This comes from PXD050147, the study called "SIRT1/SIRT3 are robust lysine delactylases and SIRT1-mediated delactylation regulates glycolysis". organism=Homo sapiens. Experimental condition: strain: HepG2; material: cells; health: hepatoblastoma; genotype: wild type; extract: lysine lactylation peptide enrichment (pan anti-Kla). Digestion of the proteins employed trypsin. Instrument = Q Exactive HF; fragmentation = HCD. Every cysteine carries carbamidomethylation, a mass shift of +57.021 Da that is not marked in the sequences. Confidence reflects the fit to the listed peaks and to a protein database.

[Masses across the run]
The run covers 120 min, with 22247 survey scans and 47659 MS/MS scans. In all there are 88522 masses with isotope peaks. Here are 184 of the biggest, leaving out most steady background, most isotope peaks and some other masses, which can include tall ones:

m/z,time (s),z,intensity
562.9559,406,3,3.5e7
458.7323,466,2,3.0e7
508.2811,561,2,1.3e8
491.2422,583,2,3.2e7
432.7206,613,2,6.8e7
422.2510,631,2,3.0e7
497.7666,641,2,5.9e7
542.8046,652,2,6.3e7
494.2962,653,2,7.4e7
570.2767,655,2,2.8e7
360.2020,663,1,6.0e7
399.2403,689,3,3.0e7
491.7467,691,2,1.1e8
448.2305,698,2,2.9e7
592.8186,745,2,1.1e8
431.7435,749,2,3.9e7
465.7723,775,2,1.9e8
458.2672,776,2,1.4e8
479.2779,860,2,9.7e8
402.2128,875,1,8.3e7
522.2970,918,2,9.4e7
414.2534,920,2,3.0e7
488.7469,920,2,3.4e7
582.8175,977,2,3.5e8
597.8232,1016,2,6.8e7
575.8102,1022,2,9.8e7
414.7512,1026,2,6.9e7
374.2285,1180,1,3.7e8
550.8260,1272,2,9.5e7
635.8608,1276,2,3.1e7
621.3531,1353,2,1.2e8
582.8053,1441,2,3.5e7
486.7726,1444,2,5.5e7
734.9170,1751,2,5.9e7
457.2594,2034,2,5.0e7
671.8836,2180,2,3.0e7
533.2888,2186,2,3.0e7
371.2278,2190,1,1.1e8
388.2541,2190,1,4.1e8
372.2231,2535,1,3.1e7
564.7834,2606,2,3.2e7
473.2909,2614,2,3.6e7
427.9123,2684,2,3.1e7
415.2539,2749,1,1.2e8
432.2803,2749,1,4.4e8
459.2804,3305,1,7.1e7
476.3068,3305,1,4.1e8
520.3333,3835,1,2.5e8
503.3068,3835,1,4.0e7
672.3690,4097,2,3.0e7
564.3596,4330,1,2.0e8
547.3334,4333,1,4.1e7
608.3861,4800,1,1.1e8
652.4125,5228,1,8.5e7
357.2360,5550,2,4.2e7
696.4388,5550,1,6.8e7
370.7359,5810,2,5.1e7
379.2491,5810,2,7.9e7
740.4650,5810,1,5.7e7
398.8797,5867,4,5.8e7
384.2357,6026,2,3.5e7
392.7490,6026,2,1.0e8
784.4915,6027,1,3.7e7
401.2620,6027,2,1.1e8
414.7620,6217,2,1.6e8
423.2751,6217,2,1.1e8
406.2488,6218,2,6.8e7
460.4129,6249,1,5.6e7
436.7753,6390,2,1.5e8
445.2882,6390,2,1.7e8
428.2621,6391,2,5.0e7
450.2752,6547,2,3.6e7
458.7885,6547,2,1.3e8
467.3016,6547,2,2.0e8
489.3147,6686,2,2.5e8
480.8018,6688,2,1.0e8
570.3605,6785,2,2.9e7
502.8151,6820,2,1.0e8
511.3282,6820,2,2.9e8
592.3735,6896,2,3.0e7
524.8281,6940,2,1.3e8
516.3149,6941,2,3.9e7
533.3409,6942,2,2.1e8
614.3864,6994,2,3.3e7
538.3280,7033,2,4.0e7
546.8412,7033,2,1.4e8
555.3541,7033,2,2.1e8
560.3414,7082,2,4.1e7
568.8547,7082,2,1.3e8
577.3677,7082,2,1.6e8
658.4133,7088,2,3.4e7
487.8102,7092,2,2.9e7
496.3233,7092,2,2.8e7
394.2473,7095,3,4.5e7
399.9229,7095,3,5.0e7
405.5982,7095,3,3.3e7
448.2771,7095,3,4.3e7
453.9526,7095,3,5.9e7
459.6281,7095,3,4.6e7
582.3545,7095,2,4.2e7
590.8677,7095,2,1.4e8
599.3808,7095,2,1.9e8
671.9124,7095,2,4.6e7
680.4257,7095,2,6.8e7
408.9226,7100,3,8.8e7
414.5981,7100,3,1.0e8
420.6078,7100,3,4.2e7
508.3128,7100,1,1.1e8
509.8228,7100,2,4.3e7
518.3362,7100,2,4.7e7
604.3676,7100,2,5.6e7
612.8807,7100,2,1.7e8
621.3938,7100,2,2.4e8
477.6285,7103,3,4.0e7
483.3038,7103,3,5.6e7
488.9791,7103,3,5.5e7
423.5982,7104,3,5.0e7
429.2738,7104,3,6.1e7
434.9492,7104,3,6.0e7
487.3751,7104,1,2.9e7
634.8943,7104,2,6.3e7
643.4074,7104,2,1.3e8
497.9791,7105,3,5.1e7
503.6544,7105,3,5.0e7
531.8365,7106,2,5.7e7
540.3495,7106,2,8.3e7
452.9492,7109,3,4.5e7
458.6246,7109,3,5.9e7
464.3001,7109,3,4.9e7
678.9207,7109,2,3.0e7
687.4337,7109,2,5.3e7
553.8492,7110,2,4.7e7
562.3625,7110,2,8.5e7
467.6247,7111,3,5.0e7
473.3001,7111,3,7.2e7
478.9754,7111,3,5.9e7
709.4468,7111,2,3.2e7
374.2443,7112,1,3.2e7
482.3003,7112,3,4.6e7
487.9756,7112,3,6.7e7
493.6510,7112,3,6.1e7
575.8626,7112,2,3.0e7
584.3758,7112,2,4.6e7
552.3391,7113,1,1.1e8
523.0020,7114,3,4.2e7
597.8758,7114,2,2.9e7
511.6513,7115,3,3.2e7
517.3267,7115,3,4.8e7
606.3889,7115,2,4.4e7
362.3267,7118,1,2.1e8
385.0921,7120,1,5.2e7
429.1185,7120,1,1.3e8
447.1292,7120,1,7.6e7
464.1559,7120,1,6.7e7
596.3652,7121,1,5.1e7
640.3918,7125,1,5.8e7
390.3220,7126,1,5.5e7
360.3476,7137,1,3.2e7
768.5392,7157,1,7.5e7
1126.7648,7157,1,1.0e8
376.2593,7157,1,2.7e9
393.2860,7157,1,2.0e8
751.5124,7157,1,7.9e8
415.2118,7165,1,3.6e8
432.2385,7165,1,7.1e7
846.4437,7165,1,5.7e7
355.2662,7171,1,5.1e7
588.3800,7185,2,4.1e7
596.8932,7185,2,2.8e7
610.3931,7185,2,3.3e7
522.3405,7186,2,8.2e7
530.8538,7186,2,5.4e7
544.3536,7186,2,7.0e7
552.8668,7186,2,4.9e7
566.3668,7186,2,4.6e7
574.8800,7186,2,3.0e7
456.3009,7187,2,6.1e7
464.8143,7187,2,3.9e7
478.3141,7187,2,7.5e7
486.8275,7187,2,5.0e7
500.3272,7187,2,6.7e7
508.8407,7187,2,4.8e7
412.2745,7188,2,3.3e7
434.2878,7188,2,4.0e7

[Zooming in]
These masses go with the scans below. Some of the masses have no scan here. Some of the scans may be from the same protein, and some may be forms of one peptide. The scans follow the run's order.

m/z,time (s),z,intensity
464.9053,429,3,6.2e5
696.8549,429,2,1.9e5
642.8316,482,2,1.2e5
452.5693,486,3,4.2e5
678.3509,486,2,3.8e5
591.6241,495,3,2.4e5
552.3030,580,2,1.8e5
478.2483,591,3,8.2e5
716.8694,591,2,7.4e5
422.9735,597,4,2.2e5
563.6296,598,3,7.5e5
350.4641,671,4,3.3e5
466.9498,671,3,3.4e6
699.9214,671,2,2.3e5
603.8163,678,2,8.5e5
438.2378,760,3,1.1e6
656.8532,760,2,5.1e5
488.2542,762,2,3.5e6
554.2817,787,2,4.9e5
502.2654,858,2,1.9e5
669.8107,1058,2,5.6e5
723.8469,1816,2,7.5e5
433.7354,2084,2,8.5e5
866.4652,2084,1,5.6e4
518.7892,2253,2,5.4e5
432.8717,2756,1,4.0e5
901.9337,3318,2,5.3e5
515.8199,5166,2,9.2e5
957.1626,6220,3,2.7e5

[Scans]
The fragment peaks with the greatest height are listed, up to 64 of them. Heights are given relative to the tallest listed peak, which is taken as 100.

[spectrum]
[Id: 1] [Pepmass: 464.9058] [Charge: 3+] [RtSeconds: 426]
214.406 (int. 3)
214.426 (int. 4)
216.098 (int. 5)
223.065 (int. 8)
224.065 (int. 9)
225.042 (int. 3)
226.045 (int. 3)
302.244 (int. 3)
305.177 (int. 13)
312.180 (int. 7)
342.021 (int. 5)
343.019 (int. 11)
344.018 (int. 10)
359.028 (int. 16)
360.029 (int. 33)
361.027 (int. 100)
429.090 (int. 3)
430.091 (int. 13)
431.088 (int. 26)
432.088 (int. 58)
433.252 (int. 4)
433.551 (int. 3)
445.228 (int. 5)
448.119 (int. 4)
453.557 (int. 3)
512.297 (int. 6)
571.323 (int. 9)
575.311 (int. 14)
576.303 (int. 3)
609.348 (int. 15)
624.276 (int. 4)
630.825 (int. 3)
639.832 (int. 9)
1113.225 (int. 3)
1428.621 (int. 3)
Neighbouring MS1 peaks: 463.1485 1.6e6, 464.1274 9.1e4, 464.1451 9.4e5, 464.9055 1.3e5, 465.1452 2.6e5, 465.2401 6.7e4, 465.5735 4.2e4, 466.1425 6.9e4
Assigned peaks: 609.348 y4 | 575.311 y9^2 | 305.177 y4^2 | 639.832 y10^2 | 312.180 y2 | 512.297 y3 | 216.098 a2 | 630.825 y10-18^2
Possible identities:
1) NEGRPETPK(lac)HR 0.90
Protein: Nipped-B-like protein (NIPBL, Q6KC79)

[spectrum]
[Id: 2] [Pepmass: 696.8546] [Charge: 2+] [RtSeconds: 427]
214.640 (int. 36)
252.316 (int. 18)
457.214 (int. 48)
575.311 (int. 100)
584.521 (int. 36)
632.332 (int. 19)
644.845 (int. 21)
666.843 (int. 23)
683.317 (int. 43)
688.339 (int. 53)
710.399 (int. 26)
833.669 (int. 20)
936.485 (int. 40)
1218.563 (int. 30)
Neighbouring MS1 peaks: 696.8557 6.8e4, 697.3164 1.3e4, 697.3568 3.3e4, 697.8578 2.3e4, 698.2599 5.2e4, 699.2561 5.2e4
Assigned peaks: 575.311 y9^2 | 688.339 precursor-17^2 | 457.214 b4 | 683.317 b6 | 936.485 y7 | 1218.563 b10 | 710.399 y5
Possible identities:
1) NEGRPETPK(lac)HR 0.40
Protein: Nipped-B-like protein (NIPBL, Q6KC79), if the peptide is right

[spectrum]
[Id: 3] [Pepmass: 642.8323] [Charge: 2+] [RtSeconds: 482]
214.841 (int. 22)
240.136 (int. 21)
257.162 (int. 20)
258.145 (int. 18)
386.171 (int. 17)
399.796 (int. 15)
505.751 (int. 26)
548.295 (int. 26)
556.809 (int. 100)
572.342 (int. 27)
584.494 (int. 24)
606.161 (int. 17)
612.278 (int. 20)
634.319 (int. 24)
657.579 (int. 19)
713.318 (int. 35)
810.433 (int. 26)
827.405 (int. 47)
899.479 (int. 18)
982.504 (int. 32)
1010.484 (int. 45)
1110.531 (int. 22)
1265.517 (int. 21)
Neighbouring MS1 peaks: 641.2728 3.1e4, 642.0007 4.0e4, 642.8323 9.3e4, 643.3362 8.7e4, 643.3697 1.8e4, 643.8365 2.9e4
Assigned peaks: 556.809 y9^2 | 1010.484 b9 | 713.318 b7 | 572.342 y4 | 548.295 y9-17^2 | 505.751 b9^2 | 634.319 precursor-17^2 | 612.278 b6 | 257.162 y2-18 | 899.479 y7 | 258.145 y2-17 | 386.171 b4
Possible identities:
1) GDGRPETPK(lac)QK 0.75
Protein: Nipped-B-like protein (NIPBL, Q6KC79), if the peptide is right

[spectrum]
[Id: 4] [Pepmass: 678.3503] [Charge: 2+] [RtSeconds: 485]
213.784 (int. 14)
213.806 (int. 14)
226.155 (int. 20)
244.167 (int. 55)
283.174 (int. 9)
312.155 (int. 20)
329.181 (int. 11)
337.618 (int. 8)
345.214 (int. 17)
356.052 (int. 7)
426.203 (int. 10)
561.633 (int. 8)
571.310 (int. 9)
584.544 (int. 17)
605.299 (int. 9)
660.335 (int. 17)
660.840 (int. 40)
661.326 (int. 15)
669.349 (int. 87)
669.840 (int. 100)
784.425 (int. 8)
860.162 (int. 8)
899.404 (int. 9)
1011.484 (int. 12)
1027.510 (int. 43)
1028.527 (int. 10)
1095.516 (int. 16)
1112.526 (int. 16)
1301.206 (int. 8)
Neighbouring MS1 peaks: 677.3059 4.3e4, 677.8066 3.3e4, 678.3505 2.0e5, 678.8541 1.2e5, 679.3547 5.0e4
Assigned peaks: 669.840 precursor-17^2 | 669.349 precursor-18^2 | 244.167 y2 | 1027.510 y9 | 226.155 y2-18 | 312.155 b2-17 | 345.214 y3 | 1095.516 b9-17 | 1112.526 b9 | 1011.484 b8 | 329.181 b2 | 426.203 b3-17 | 571.310 y5 | 605.299 b10^2 | 784.425 y7
Possible identities:
1) QK(lac)NEGRPETPK 0.90
Protein: Nipped-B-like protein (NIPBL, Q6KC79)

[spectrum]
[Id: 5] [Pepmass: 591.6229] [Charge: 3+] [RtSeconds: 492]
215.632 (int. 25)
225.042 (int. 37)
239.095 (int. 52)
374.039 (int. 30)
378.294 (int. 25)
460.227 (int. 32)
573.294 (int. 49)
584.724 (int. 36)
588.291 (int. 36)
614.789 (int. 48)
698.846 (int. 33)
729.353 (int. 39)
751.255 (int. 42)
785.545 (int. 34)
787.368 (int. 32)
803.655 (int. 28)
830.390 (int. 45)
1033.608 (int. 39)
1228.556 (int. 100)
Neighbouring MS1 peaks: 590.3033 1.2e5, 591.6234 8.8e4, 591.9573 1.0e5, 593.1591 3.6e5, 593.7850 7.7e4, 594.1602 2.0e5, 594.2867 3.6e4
Assigned peaks: 1228.556 y10 | 614.789 y10^2 | 830.390 y14^2 | 729.353 y12^2 | 588.291 y5 | 460.227 y4
Possible identities:
1) LSDTKPNDNK(lac)QNNGR 0.30
Protein: Nipped-B-like protein (NIPBL, Q6KC79), if the peptide is right

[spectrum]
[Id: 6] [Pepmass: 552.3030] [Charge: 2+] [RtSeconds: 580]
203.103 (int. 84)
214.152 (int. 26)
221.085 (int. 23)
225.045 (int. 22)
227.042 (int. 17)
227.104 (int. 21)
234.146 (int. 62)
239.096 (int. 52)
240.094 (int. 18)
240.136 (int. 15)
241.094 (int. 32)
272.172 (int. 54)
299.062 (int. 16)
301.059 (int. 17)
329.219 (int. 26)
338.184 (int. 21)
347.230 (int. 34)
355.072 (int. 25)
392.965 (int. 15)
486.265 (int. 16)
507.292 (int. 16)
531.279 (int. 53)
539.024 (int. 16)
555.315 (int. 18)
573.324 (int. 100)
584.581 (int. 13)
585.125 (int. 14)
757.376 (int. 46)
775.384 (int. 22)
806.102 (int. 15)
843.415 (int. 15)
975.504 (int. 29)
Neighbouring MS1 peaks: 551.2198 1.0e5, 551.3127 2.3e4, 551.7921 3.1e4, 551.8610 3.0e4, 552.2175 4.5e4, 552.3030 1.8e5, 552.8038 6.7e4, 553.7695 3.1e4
Assigned peaks: 573.324 y5 | 234.146 y2 | 531.279 b4 | 757.376 b6 | 347.230 y3 | 975.504 y8 | 329.219 b2 | 775.384 y7 | 227.104 int. PE | 555.315 y5-18
Possible identities:
1) KK(lac)SDPELSK 0.65
2) K(lac)KSDPELSK 0.05
Protein: Nipped-B-like protein (NIPBL, Q6KC79), if the peptide is right

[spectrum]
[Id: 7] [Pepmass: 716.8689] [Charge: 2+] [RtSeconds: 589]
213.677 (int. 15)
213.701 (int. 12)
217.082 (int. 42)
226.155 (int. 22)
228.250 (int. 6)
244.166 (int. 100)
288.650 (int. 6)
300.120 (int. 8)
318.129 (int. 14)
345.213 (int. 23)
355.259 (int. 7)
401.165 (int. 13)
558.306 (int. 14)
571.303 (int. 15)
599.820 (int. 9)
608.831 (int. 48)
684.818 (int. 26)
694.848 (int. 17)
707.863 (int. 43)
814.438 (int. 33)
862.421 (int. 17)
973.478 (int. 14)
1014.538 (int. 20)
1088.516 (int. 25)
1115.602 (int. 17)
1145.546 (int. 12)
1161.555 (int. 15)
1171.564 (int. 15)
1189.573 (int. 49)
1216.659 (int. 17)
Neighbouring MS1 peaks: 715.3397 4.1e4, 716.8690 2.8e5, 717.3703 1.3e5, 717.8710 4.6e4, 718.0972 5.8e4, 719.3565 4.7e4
Assigned peaks: 244.166 y2 | 1189.573 b10 | 608.831 y10^2 | 707.863 precursor-18^2 | 217.082 b2 | 814.438 y7 | 1088.516 b9 | 345.213 y3 | 226.155 y2-18 | 1014.538 y8 | 1115.602 y9 | 862.421 b7 | 1216.659 y10 | 1171.564 b10-18 | 571.303 y5 | 318.129 b3 | 558.306 y9^2 | 401.165 b4-18 | 599.820 y10-18^2 | 300.120 b3-18
Possible identities:
1) SETTK(lac)SRPETPK 0.90
Protein: Nipped-B-like protein (NIPBL, Q6KC79)

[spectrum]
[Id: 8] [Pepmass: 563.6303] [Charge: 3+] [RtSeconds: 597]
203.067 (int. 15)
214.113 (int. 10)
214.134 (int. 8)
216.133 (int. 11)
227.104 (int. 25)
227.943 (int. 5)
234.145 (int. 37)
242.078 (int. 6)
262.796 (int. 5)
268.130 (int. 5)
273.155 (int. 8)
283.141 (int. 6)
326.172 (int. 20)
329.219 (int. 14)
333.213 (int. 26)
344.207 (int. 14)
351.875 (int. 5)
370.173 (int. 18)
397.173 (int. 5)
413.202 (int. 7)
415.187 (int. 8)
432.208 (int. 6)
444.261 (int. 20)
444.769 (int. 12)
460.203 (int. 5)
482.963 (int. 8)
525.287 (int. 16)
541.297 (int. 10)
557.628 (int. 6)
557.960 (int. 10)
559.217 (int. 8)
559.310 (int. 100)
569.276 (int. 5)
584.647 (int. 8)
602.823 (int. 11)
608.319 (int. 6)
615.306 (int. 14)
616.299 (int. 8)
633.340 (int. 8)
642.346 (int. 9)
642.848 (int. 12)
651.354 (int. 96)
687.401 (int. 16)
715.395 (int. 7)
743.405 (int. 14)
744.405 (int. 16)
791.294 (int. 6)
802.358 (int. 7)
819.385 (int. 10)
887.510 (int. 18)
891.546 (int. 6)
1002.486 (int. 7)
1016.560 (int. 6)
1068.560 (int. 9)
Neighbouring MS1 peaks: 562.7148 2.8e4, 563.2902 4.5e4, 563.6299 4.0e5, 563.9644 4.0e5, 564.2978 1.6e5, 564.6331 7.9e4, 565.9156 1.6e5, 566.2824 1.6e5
Assigned peaks: 559.310 y5 | 651.354 y11^2 | 234.145 y2 | 333.213 y3 | 227.104 int. PE | 444.261 y7^2 | 326.172 int. PEV | 370.173 b4-18 | 887.510 y7 | 525.287 y14^3 | 687.401 y6 | 203.067 b2 | 329.219 int. K(lac)K | 344.207 y6^2 | 642.848 y11-17^2 | 602.823 y10^2 | 216.133 y2-18 | 541.297 y5-18 | 557.960 precursor-17^3 | 642.346 y11-18^2 | 273.155 int. SGK | 413.202 int. PEVS | 802.358 b8 | 1002.486 b9 | 715.395 y12^2 | 557.628 precursor-18^3 | 242.078 b3-18 | 1016.560 y8
Possible identities:
1) DSGKPSTEK(lac)KPEVSK 0.90
Protein: Nipped-B-like protein (NIPBL, Q6KC79)

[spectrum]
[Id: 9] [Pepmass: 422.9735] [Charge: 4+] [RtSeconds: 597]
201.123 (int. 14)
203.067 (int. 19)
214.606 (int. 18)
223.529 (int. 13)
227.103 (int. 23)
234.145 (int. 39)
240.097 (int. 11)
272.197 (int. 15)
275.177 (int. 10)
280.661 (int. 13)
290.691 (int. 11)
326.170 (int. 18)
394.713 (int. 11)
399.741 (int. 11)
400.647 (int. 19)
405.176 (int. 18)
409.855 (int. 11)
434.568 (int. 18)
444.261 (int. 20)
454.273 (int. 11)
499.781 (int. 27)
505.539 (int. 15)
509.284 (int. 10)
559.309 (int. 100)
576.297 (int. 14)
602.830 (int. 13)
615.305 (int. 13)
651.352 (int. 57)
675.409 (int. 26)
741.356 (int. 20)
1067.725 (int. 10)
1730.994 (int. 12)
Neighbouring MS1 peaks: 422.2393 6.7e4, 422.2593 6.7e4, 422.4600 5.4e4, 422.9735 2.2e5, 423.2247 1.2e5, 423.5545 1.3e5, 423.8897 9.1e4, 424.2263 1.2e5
Assigned peaks: 559.309 y5 | 651.352 y11^2 | 234.145 y2 | 499.781 y8-18^2 | 227.103 int. PE | 444.261 y7^2 | 203.067 b2 | 326.170 int. PEV | 434.568 y11^3 | 602.830 y10^2
Possible identities:
1) DSGKPSTEKK(lac)PEVSK 0.20
2) DSGKPSTEK(lac)KPEVSK 0.20
Protein: Nipped-B-like protein (NIPBL, Q6KC79), if the peptide is right

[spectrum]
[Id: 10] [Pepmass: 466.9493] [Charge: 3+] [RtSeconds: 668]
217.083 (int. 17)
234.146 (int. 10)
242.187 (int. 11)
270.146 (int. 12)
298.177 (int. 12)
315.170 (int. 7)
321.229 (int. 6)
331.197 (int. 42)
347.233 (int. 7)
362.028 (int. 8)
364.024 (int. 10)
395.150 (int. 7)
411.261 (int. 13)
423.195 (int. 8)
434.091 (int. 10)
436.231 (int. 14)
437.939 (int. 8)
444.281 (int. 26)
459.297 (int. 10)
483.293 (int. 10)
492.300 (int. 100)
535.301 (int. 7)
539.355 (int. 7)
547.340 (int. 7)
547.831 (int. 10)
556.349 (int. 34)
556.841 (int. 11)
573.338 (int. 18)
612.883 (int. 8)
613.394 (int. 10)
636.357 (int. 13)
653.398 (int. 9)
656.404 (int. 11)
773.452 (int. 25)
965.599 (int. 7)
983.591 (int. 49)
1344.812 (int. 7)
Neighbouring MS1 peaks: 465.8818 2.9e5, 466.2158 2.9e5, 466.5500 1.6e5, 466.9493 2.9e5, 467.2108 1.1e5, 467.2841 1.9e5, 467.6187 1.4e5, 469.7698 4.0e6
Assigned peaks: 492.300 y8^2 | 983.591 y8 | 331.197 y3 | 556.349 y9^2 | 773.452 y6 | 573.338 y5 | 411.261 int. PIK(lac) | 270.146 b3-18 | 242.187 int. LK | 656.404 y11^2 | 483.293 y8-18^2 | 547.831 y9-17^2 | 234.146 y2 | 459.297 y4 | 653.398 int. PIK(lac)NK | 612.883 y10^2 | 437.939 y11^3 | 315.170 int. K(lac)N | 539.355 int. KPIK(lac) | 547.340 y9-18^2
Possible identities:
1) SSLKPIK(lac)NKPSK 0.90
Protein: Nipped-B-like protein (NIPBL, Q6KC79)

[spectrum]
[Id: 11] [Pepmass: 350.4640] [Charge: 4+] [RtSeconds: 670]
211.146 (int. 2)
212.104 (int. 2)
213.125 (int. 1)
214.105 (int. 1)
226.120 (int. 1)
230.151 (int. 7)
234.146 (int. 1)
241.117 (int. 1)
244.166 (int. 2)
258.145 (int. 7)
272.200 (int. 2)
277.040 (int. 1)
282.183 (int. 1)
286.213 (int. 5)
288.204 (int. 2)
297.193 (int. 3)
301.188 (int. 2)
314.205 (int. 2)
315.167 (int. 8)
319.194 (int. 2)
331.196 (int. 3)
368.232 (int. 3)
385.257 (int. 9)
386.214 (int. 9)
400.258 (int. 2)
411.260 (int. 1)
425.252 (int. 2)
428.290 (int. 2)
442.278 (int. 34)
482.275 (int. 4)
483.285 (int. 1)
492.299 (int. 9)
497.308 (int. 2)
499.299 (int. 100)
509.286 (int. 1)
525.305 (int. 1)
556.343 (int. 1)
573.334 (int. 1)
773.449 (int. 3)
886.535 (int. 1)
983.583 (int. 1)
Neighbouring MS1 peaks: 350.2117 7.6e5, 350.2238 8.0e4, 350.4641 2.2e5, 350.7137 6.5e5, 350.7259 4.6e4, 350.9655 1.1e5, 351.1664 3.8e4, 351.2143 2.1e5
Assigned peaks: 492.299 y8^2 | 230.151 y4^2 | 331.196 y3 | 773.449 y6 | 983.583 y8 | 234.146 y2 | 573.334 y5 | 556.343 y9^2 | 483.285 y8-18^2 | 886.535 y7
Possible identities:
1) SSLKPIK(lac)NKPSK 0.40
Protein: Nipped-B-like protein (NIPBL, Q6KC79), if the peptide is right

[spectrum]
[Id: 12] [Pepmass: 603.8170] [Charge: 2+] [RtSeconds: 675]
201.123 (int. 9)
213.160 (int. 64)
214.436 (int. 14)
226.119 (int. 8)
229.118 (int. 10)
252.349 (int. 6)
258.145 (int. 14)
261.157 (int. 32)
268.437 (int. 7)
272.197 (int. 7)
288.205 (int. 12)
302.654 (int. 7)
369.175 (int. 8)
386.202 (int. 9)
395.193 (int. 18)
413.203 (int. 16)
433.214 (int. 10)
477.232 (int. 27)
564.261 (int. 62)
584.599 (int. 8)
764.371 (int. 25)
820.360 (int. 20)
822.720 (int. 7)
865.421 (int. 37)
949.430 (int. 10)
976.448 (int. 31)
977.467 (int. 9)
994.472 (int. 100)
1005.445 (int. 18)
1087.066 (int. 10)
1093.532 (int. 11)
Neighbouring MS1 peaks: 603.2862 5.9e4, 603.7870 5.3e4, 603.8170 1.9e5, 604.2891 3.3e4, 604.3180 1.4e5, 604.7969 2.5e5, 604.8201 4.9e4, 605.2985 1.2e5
Assigned peaks: 994.472 y8 | 213.160 b2 | 564.261 y5 | 865.421 y7 | 261.157 y2 | 976.448 y8-18 | 477.232 y4 | 764.371 y6 | 1093.532 y9 | 433.214 y7^2 | 229.118 int. VE | 201.123 int. VE-28
Possible identities:
1) LVETK(lac)SSENK 0.90
Protein: Nipped-B-like protein (NIPBL, Q6KC79)

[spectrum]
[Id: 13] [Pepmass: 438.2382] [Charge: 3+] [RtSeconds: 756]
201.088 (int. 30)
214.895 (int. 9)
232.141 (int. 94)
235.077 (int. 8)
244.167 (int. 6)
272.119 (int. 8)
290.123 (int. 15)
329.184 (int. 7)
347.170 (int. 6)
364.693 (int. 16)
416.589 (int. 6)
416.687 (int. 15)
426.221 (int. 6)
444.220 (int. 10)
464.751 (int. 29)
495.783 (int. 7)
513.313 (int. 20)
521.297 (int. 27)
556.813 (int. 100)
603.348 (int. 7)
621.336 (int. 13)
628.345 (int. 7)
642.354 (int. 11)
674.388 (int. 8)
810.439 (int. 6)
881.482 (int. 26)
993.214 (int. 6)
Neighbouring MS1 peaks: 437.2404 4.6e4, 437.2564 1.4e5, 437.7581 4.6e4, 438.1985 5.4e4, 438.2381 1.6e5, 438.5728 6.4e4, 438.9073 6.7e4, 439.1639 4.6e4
Assigned peaks: 556.813 y9^2 | 232.141 y2 | 201.088 b2 | 464.751 y7^2 | 521.297 y8^2 | 364.693 y6^2 | 621.336 y10^2 | 444.220 y4 | 272.119 b3 | 329.184 int. K(lac)Q | 347.170 y3
Possible identities:
1) AEALK(lac)QRPDGR 0.90
Protein: Nipped-B-like protein (NIPBL, Q6KC79)

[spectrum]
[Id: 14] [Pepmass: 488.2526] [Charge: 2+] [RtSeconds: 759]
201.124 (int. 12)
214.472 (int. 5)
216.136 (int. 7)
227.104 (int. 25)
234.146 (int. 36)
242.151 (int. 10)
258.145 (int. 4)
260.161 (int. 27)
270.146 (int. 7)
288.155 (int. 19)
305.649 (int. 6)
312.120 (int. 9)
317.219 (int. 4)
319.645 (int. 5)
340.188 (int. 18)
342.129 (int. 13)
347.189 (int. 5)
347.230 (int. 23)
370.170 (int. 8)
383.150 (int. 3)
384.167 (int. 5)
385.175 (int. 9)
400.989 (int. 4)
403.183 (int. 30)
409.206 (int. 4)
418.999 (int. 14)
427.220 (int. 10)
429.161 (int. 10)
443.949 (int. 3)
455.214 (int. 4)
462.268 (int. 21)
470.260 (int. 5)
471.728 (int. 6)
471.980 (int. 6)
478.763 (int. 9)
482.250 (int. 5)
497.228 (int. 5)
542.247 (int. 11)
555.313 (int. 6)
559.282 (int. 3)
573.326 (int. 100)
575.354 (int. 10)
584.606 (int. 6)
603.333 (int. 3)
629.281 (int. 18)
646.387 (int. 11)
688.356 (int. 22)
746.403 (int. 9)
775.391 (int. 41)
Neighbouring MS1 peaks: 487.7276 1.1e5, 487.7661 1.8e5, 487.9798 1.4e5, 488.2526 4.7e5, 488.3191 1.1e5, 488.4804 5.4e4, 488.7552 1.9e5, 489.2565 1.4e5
Assigned peaks: 573.326 y5 | 775.391 y7 | 234.146 y2 | 403.183 b3 | 260.161 a2 | 227.104 int. PE | 347.230 y3 | 688.356 y6 | 288.155 b2 | 629.281 b5 | 340.188 int. PEL | 342.129 int. DPE | 201.124 int. LS | 429.161 int. SDPE | 427.220 int. PELS | 385.175 b3-18 | 270.146 b2-18 | 216.136 y2-18 | 555.313 y5-18 | 455.214 int. DPEL
Possible identities:
1) K(lac)SDPELSK 0.75
Protein: Nipped-B-like protein (NIPBL, Q6KC79), if the peptide is right

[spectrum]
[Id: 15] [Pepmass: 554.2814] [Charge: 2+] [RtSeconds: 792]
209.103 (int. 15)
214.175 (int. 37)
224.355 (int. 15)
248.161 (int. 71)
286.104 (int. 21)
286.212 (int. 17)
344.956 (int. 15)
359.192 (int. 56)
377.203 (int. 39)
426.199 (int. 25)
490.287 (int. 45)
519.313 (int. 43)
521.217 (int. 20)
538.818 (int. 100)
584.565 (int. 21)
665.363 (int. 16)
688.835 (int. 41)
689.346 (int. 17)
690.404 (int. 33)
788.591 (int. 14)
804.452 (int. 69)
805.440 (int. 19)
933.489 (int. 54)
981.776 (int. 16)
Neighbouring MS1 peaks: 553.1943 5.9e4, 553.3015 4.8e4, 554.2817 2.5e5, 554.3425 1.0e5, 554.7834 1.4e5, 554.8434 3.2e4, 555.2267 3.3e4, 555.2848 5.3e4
Assigned peaks: 248.161 y2 | 804.452 y6 | 359.192 y3-18 | 933.489 y7 | 490.287 y4 | 377.203 y3 | 690.404 y5 | 286.104 b3-18
Possible identities:
1) SSENK(lac)LETK 0.90
Protein: Nipped-B-like protein (NIPBL, Q6KC79)

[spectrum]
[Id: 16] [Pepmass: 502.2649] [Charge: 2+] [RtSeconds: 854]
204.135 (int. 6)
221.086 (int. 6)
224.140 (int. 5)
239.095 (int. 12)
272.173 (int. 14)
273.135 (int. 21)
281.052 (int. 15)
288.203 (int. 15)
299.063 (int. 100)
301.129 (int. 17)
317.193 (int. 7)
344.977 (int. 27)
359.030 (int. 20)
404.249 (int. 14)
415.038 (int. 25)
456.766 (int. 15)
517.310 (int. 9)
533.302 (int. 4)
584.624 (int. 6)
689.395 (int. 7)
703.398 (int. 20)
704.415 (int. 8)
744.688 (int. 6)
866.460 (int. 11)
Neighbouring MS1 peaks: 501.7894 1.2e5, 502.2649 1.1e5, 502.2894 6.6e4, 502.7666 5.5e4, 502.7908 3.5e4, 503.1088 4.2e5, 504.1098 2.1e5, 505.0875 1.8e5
Assigned peaks: -
Possible identities: no confident match

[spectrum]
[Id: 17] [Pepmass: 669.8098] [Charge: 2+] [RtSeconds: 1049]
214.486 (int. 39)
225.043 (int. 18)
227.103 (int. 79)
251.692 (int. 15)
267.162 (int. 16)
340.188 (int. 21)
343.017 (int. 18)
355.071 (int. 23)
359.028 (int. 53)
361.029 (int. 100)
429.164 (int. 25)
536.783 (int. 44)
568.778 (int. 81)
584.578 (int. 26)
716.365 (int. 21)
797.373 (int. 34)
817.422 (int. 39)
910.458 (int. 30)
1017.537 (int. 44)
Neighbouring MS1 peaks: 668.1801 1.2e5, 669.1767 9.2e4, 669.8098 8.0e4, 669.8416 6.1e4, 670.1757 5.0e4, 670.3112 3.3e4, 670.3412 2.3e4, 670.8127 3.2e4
Assigned peaks: 568.778 y9^2 | 536.783 y9-64^2 | 797.373 y6 | 910.458 y7 | 429.164 b4 | 340.188 int. PEL
Possible identities:
1) SDPELSK(lac)SEM(ox)K 0.30
2) SDPELSKSEM(ox)K(lac) 0.05
Protein: Nipped-B-like protein (NIPBL, Q6KC79), if the peptide is right

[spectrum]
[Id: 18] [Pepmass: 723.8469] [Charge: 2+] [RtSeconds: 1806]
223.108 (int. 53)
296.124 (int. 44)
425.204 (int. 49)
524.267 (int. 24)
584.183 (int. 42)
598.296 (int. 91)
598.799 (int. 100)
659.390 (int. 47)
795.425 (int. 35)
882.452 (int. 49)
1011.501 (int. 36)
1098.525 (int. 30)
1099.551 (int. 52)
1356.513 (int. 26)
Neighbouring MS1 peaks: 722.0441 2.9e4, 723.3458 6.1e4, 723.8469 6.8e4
Assigned peaks: 598.799 y10^2 13C | 598.296 y10^2 | 223.108 a2 | 425.204 y3 | 882.452 y7 | 1011.501 y8 | 795.425 y6 | 1098.525 y9 | 524.267 y4
Possible identities:
1) YSPSESAK(lac)VYDK via the M+1 peak 0.90
Protein: Nipped-B-like protein (NIPBL, Q6KC79)

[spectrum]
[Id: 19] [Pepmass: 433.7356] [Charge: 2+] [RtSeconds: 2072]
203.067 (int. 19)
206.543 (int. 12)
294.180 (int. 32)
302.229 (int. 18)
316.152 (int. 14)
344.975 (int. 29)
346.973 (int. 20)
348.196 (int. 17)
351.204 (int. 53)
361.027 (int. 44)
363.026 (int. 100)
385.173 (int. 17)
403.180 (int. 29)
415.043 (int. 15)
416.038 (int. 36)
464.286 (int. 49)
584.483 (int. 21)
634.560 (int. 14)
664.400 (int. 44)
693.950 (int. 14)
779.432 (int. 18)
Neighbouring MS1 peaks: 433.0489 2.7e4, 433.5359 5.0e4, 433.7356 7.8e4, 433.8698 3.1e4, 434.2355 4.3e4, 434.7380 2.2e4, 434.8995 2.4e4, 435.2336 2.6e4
Assigned peaks: 351.204 y3 | 464.286 y4 | 664.400 y5 | 294.180 y2 | 403.180 b3 | 203.067 b2 | 779.432 y6 | 385.173 b3-18 | 316.152 int. DK(lac)
Possible identities:
1) SDK(lac)LGFK 0.90
Protein: Nipped-B-like protein (NIPBL, Q6KC79)

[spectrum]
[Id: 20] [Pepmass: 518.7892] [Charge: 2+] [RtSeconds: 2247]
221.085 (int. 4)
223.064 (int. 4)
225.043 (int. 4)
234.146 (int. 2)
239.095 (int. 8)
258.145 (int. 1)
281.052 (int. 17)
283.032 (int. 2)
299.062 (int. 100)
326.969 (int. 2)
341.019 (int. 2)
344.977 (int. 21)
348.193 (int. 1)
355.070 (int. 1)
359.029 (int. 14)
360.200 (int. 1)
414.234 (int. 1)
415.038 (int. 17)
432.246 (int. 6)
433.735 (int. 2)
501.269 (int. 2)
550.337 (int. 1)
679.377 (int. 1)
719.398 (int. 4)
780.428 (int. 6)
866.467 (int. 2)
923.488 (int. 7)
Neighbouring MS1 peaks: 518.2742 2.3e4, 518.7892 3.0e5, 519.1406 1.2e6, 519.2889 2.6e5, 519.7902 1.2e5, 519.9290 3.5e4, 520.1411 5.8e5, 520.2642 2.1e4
Assigned peaks: 923.488 y8 | 432.246 y4 | 719.398 y6 | 866.467 y7 | 234.146 y2 | 501.269 b4-17 | 433.735 y7^2 | 414.234 y4-18 | 360.200 y6^2
Possible identities:
1) LGFK(lac)SPTSK 0.40
Protein: Nipped-B-like protein (NIPBL, Q6KC79), if the peptide is right

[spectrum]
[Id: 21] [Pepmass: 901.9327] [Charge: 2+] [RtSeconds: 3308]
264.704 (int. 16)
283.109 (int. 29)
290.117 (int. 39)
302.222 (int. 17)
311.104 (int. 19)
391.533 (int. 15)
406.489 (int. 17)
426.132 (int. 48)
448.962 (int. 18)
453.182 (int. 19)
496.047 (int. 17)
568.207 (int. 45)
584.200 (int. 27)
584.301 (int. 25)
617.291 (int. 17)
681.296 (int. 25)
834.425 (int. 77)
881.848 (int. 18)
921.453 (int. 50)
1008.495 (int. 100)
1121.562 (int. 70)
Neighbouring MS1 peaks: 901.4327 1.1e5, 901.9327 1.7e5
Assigned peaks: 1008.495 y9 | 834.425 y7 | 1121.562 y10 | 921.453 y8 | 426.132 int. M(ox)YD | 568.207 b5 | 290.117 b3 | 681.296 b6 | 453.182 b4 | 617.291 b6-64
Possible identities:
1) AAM(ox)YDIISSPSK(lac)DSTK via the M+1 peak 0.40
Protein: Nipped-B-like protein (NIPBL, Q6KC79), if the peptide is right

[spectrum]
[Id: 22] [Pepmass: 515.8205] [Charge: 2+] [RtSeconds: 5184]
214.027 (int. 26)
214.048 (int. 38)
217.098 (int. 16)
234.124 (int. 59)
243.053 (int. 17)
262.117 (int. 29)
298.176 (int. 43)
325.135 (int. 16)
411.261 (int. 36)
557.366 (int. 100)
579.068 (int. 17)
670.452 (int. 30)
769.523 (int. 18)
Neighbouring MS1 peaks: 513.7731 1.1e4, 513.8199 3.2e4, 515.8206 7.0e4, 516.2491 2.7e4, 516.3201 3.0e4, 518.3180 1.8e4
Assigned peaks: 557.366 y4 | 234.124 a2 | 298.176 int. PK(lac) | 411.261 int. IPK(lac) | 670.452 y5 | 262.117 b2 | 769.523 y6
Possible identities:
1) NFVIPK(lac)IK 0.35
Protein: Nipped-B-like protein (NIPBL, Q6KC79), if the peptide is right

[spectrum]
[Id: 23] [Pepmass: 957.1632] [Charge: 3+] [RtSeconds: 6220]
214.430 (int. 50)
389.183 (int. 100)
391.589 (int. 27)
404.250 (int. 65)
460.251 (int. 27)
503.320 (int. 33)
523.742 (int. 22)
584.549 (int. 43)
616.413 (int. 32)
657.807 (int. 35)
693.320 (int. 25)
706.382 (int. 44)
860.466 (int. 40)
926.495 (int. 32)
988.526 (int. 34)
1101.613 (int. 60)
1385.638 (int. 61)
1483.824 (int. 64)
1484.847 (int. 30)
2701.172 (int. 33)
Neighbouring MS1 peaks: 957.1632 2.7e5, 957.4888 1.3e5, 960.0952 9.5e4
Assigned peaks: 404.250 y4 | 1483.824 y14 | 1385.638 b11 | 1101.613 y10 | 860.466 y8 | 657.807 b10^2 | 988.526 y9 | 503.320 y5 | 616.413 y6 | 693.320 b11^2
Possible identities:
1) K(lac)PEEIKQCNDAPVSVLQEDIVGSLK via the M+1 peak 0.25
2) KPEEIK(lac)QCNDAPVSVLQEDIVGSLK via the M+1 peak 0.15
Protein: Nipped-B-like protein (NIPBL, Q6KC79), if the peptide is right

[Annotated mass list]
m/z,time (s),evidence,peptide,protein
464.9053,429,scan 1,NEGRPETPK(lac)HR,NIPBL
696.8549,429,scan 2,NEGRPETPK(lac)HR (only a guess),"NIPBL, if the peptide is right"
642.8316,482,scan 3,GDGRPETPK(lac)QK (uncertain),"NIPBL, if the peptide is right"
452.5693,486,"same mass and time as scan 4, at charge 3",QK(lac)NEGRPETPK,NIPBL
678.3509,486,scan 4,QK(lac)NEGRPETPK,NIPBL
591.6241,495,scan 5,LSDTKPNDNK(lac)QNNGR (only a guess),"NIPBL, if the peptide is right"
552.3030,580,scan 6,KK(lac)SDPELSK (uncertain),"NIPBL, if the peptide is right"
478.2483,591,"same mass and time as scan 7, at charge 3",SETTK(lac)SRPETPK,NIPBL
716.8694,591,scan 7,SETTK(lac)SRPETPK,NIPBL
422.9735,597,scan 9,DSGKPSTEKK(lac)PEVSK (only a guess),"NIPBL, if the peptide is right"
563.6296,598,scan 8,DSGKPSTEK(lac)KPEVSK,NIPBL
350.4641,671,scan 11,SSLKPIK(lac)NKPSK (only a guess),"NIPBL, if the peptide is right"
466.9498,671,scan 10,SSLKPIK(lac)NKPSK,NIPBL
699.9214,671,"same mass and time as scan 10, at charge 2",SSLKPIK(lac)NKPSK,NIPBL
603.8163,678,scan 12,LVETK(lac)SSENK,NIPBL
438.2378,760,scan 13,AEALK(lac)QRPDGR,NIPBL
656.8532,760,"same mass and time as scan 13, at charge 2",AEALK(lac)QRPDGR,NIPBL
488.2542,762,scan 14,K(lac)SDPELSK (uncertain),"NIPBL, if the peptide is right"
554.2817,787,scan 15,SSENK(lac)LETK,NIPBL
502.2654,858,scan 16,unknown,-
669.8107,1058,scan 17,SDPELSK(lac)SEM(ox)K (only a guess),"NIPBL, if the peptide is right"
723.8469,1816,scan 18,YSPSESAK(lac)VYDK via the M+1 peak,NIPBL
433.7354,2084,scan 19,SDK(lac)LGFK,NIPBL
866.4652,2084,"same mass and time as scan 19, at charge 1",SDK(lac)LGFK,NIPBL
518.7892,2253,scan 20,LGFK(lac)SPTSK (only a guess),"NIPBL, if the peptide is right"
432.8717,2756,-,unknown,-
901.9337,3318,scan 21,AAM(ox)YDIISSPSK(lac)DSTK via the M+1 peak (only a guess),"NIPBL, if the peptide is right"
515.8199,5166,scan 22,NFVIPK(lac)IK (only a guess),"NIPBL, if the peptide is right"
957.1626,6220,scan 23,K(lac)PEEIKQCNDAPVSVLQEDIVGSLK via the M+1 peak (only a guess),"NIPBL, if the peptide is right"

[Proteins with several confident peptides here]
- Scans 1, 4, 7, 8, 10, 12, 13, 15, 18 and 19: 10 peptides of Nipped-B-like protein (NIPBL, Q6KC79). These scans cover residues 630-643, 693-704, 749-761, 767-781, 798-808, 905-911, 1026-1037 and 2567-2578 of its 2804 residues. Scans 2, 3, 5, 6, 9, 11, 14, 17, 20, 21, 22 and 23 may belong here too.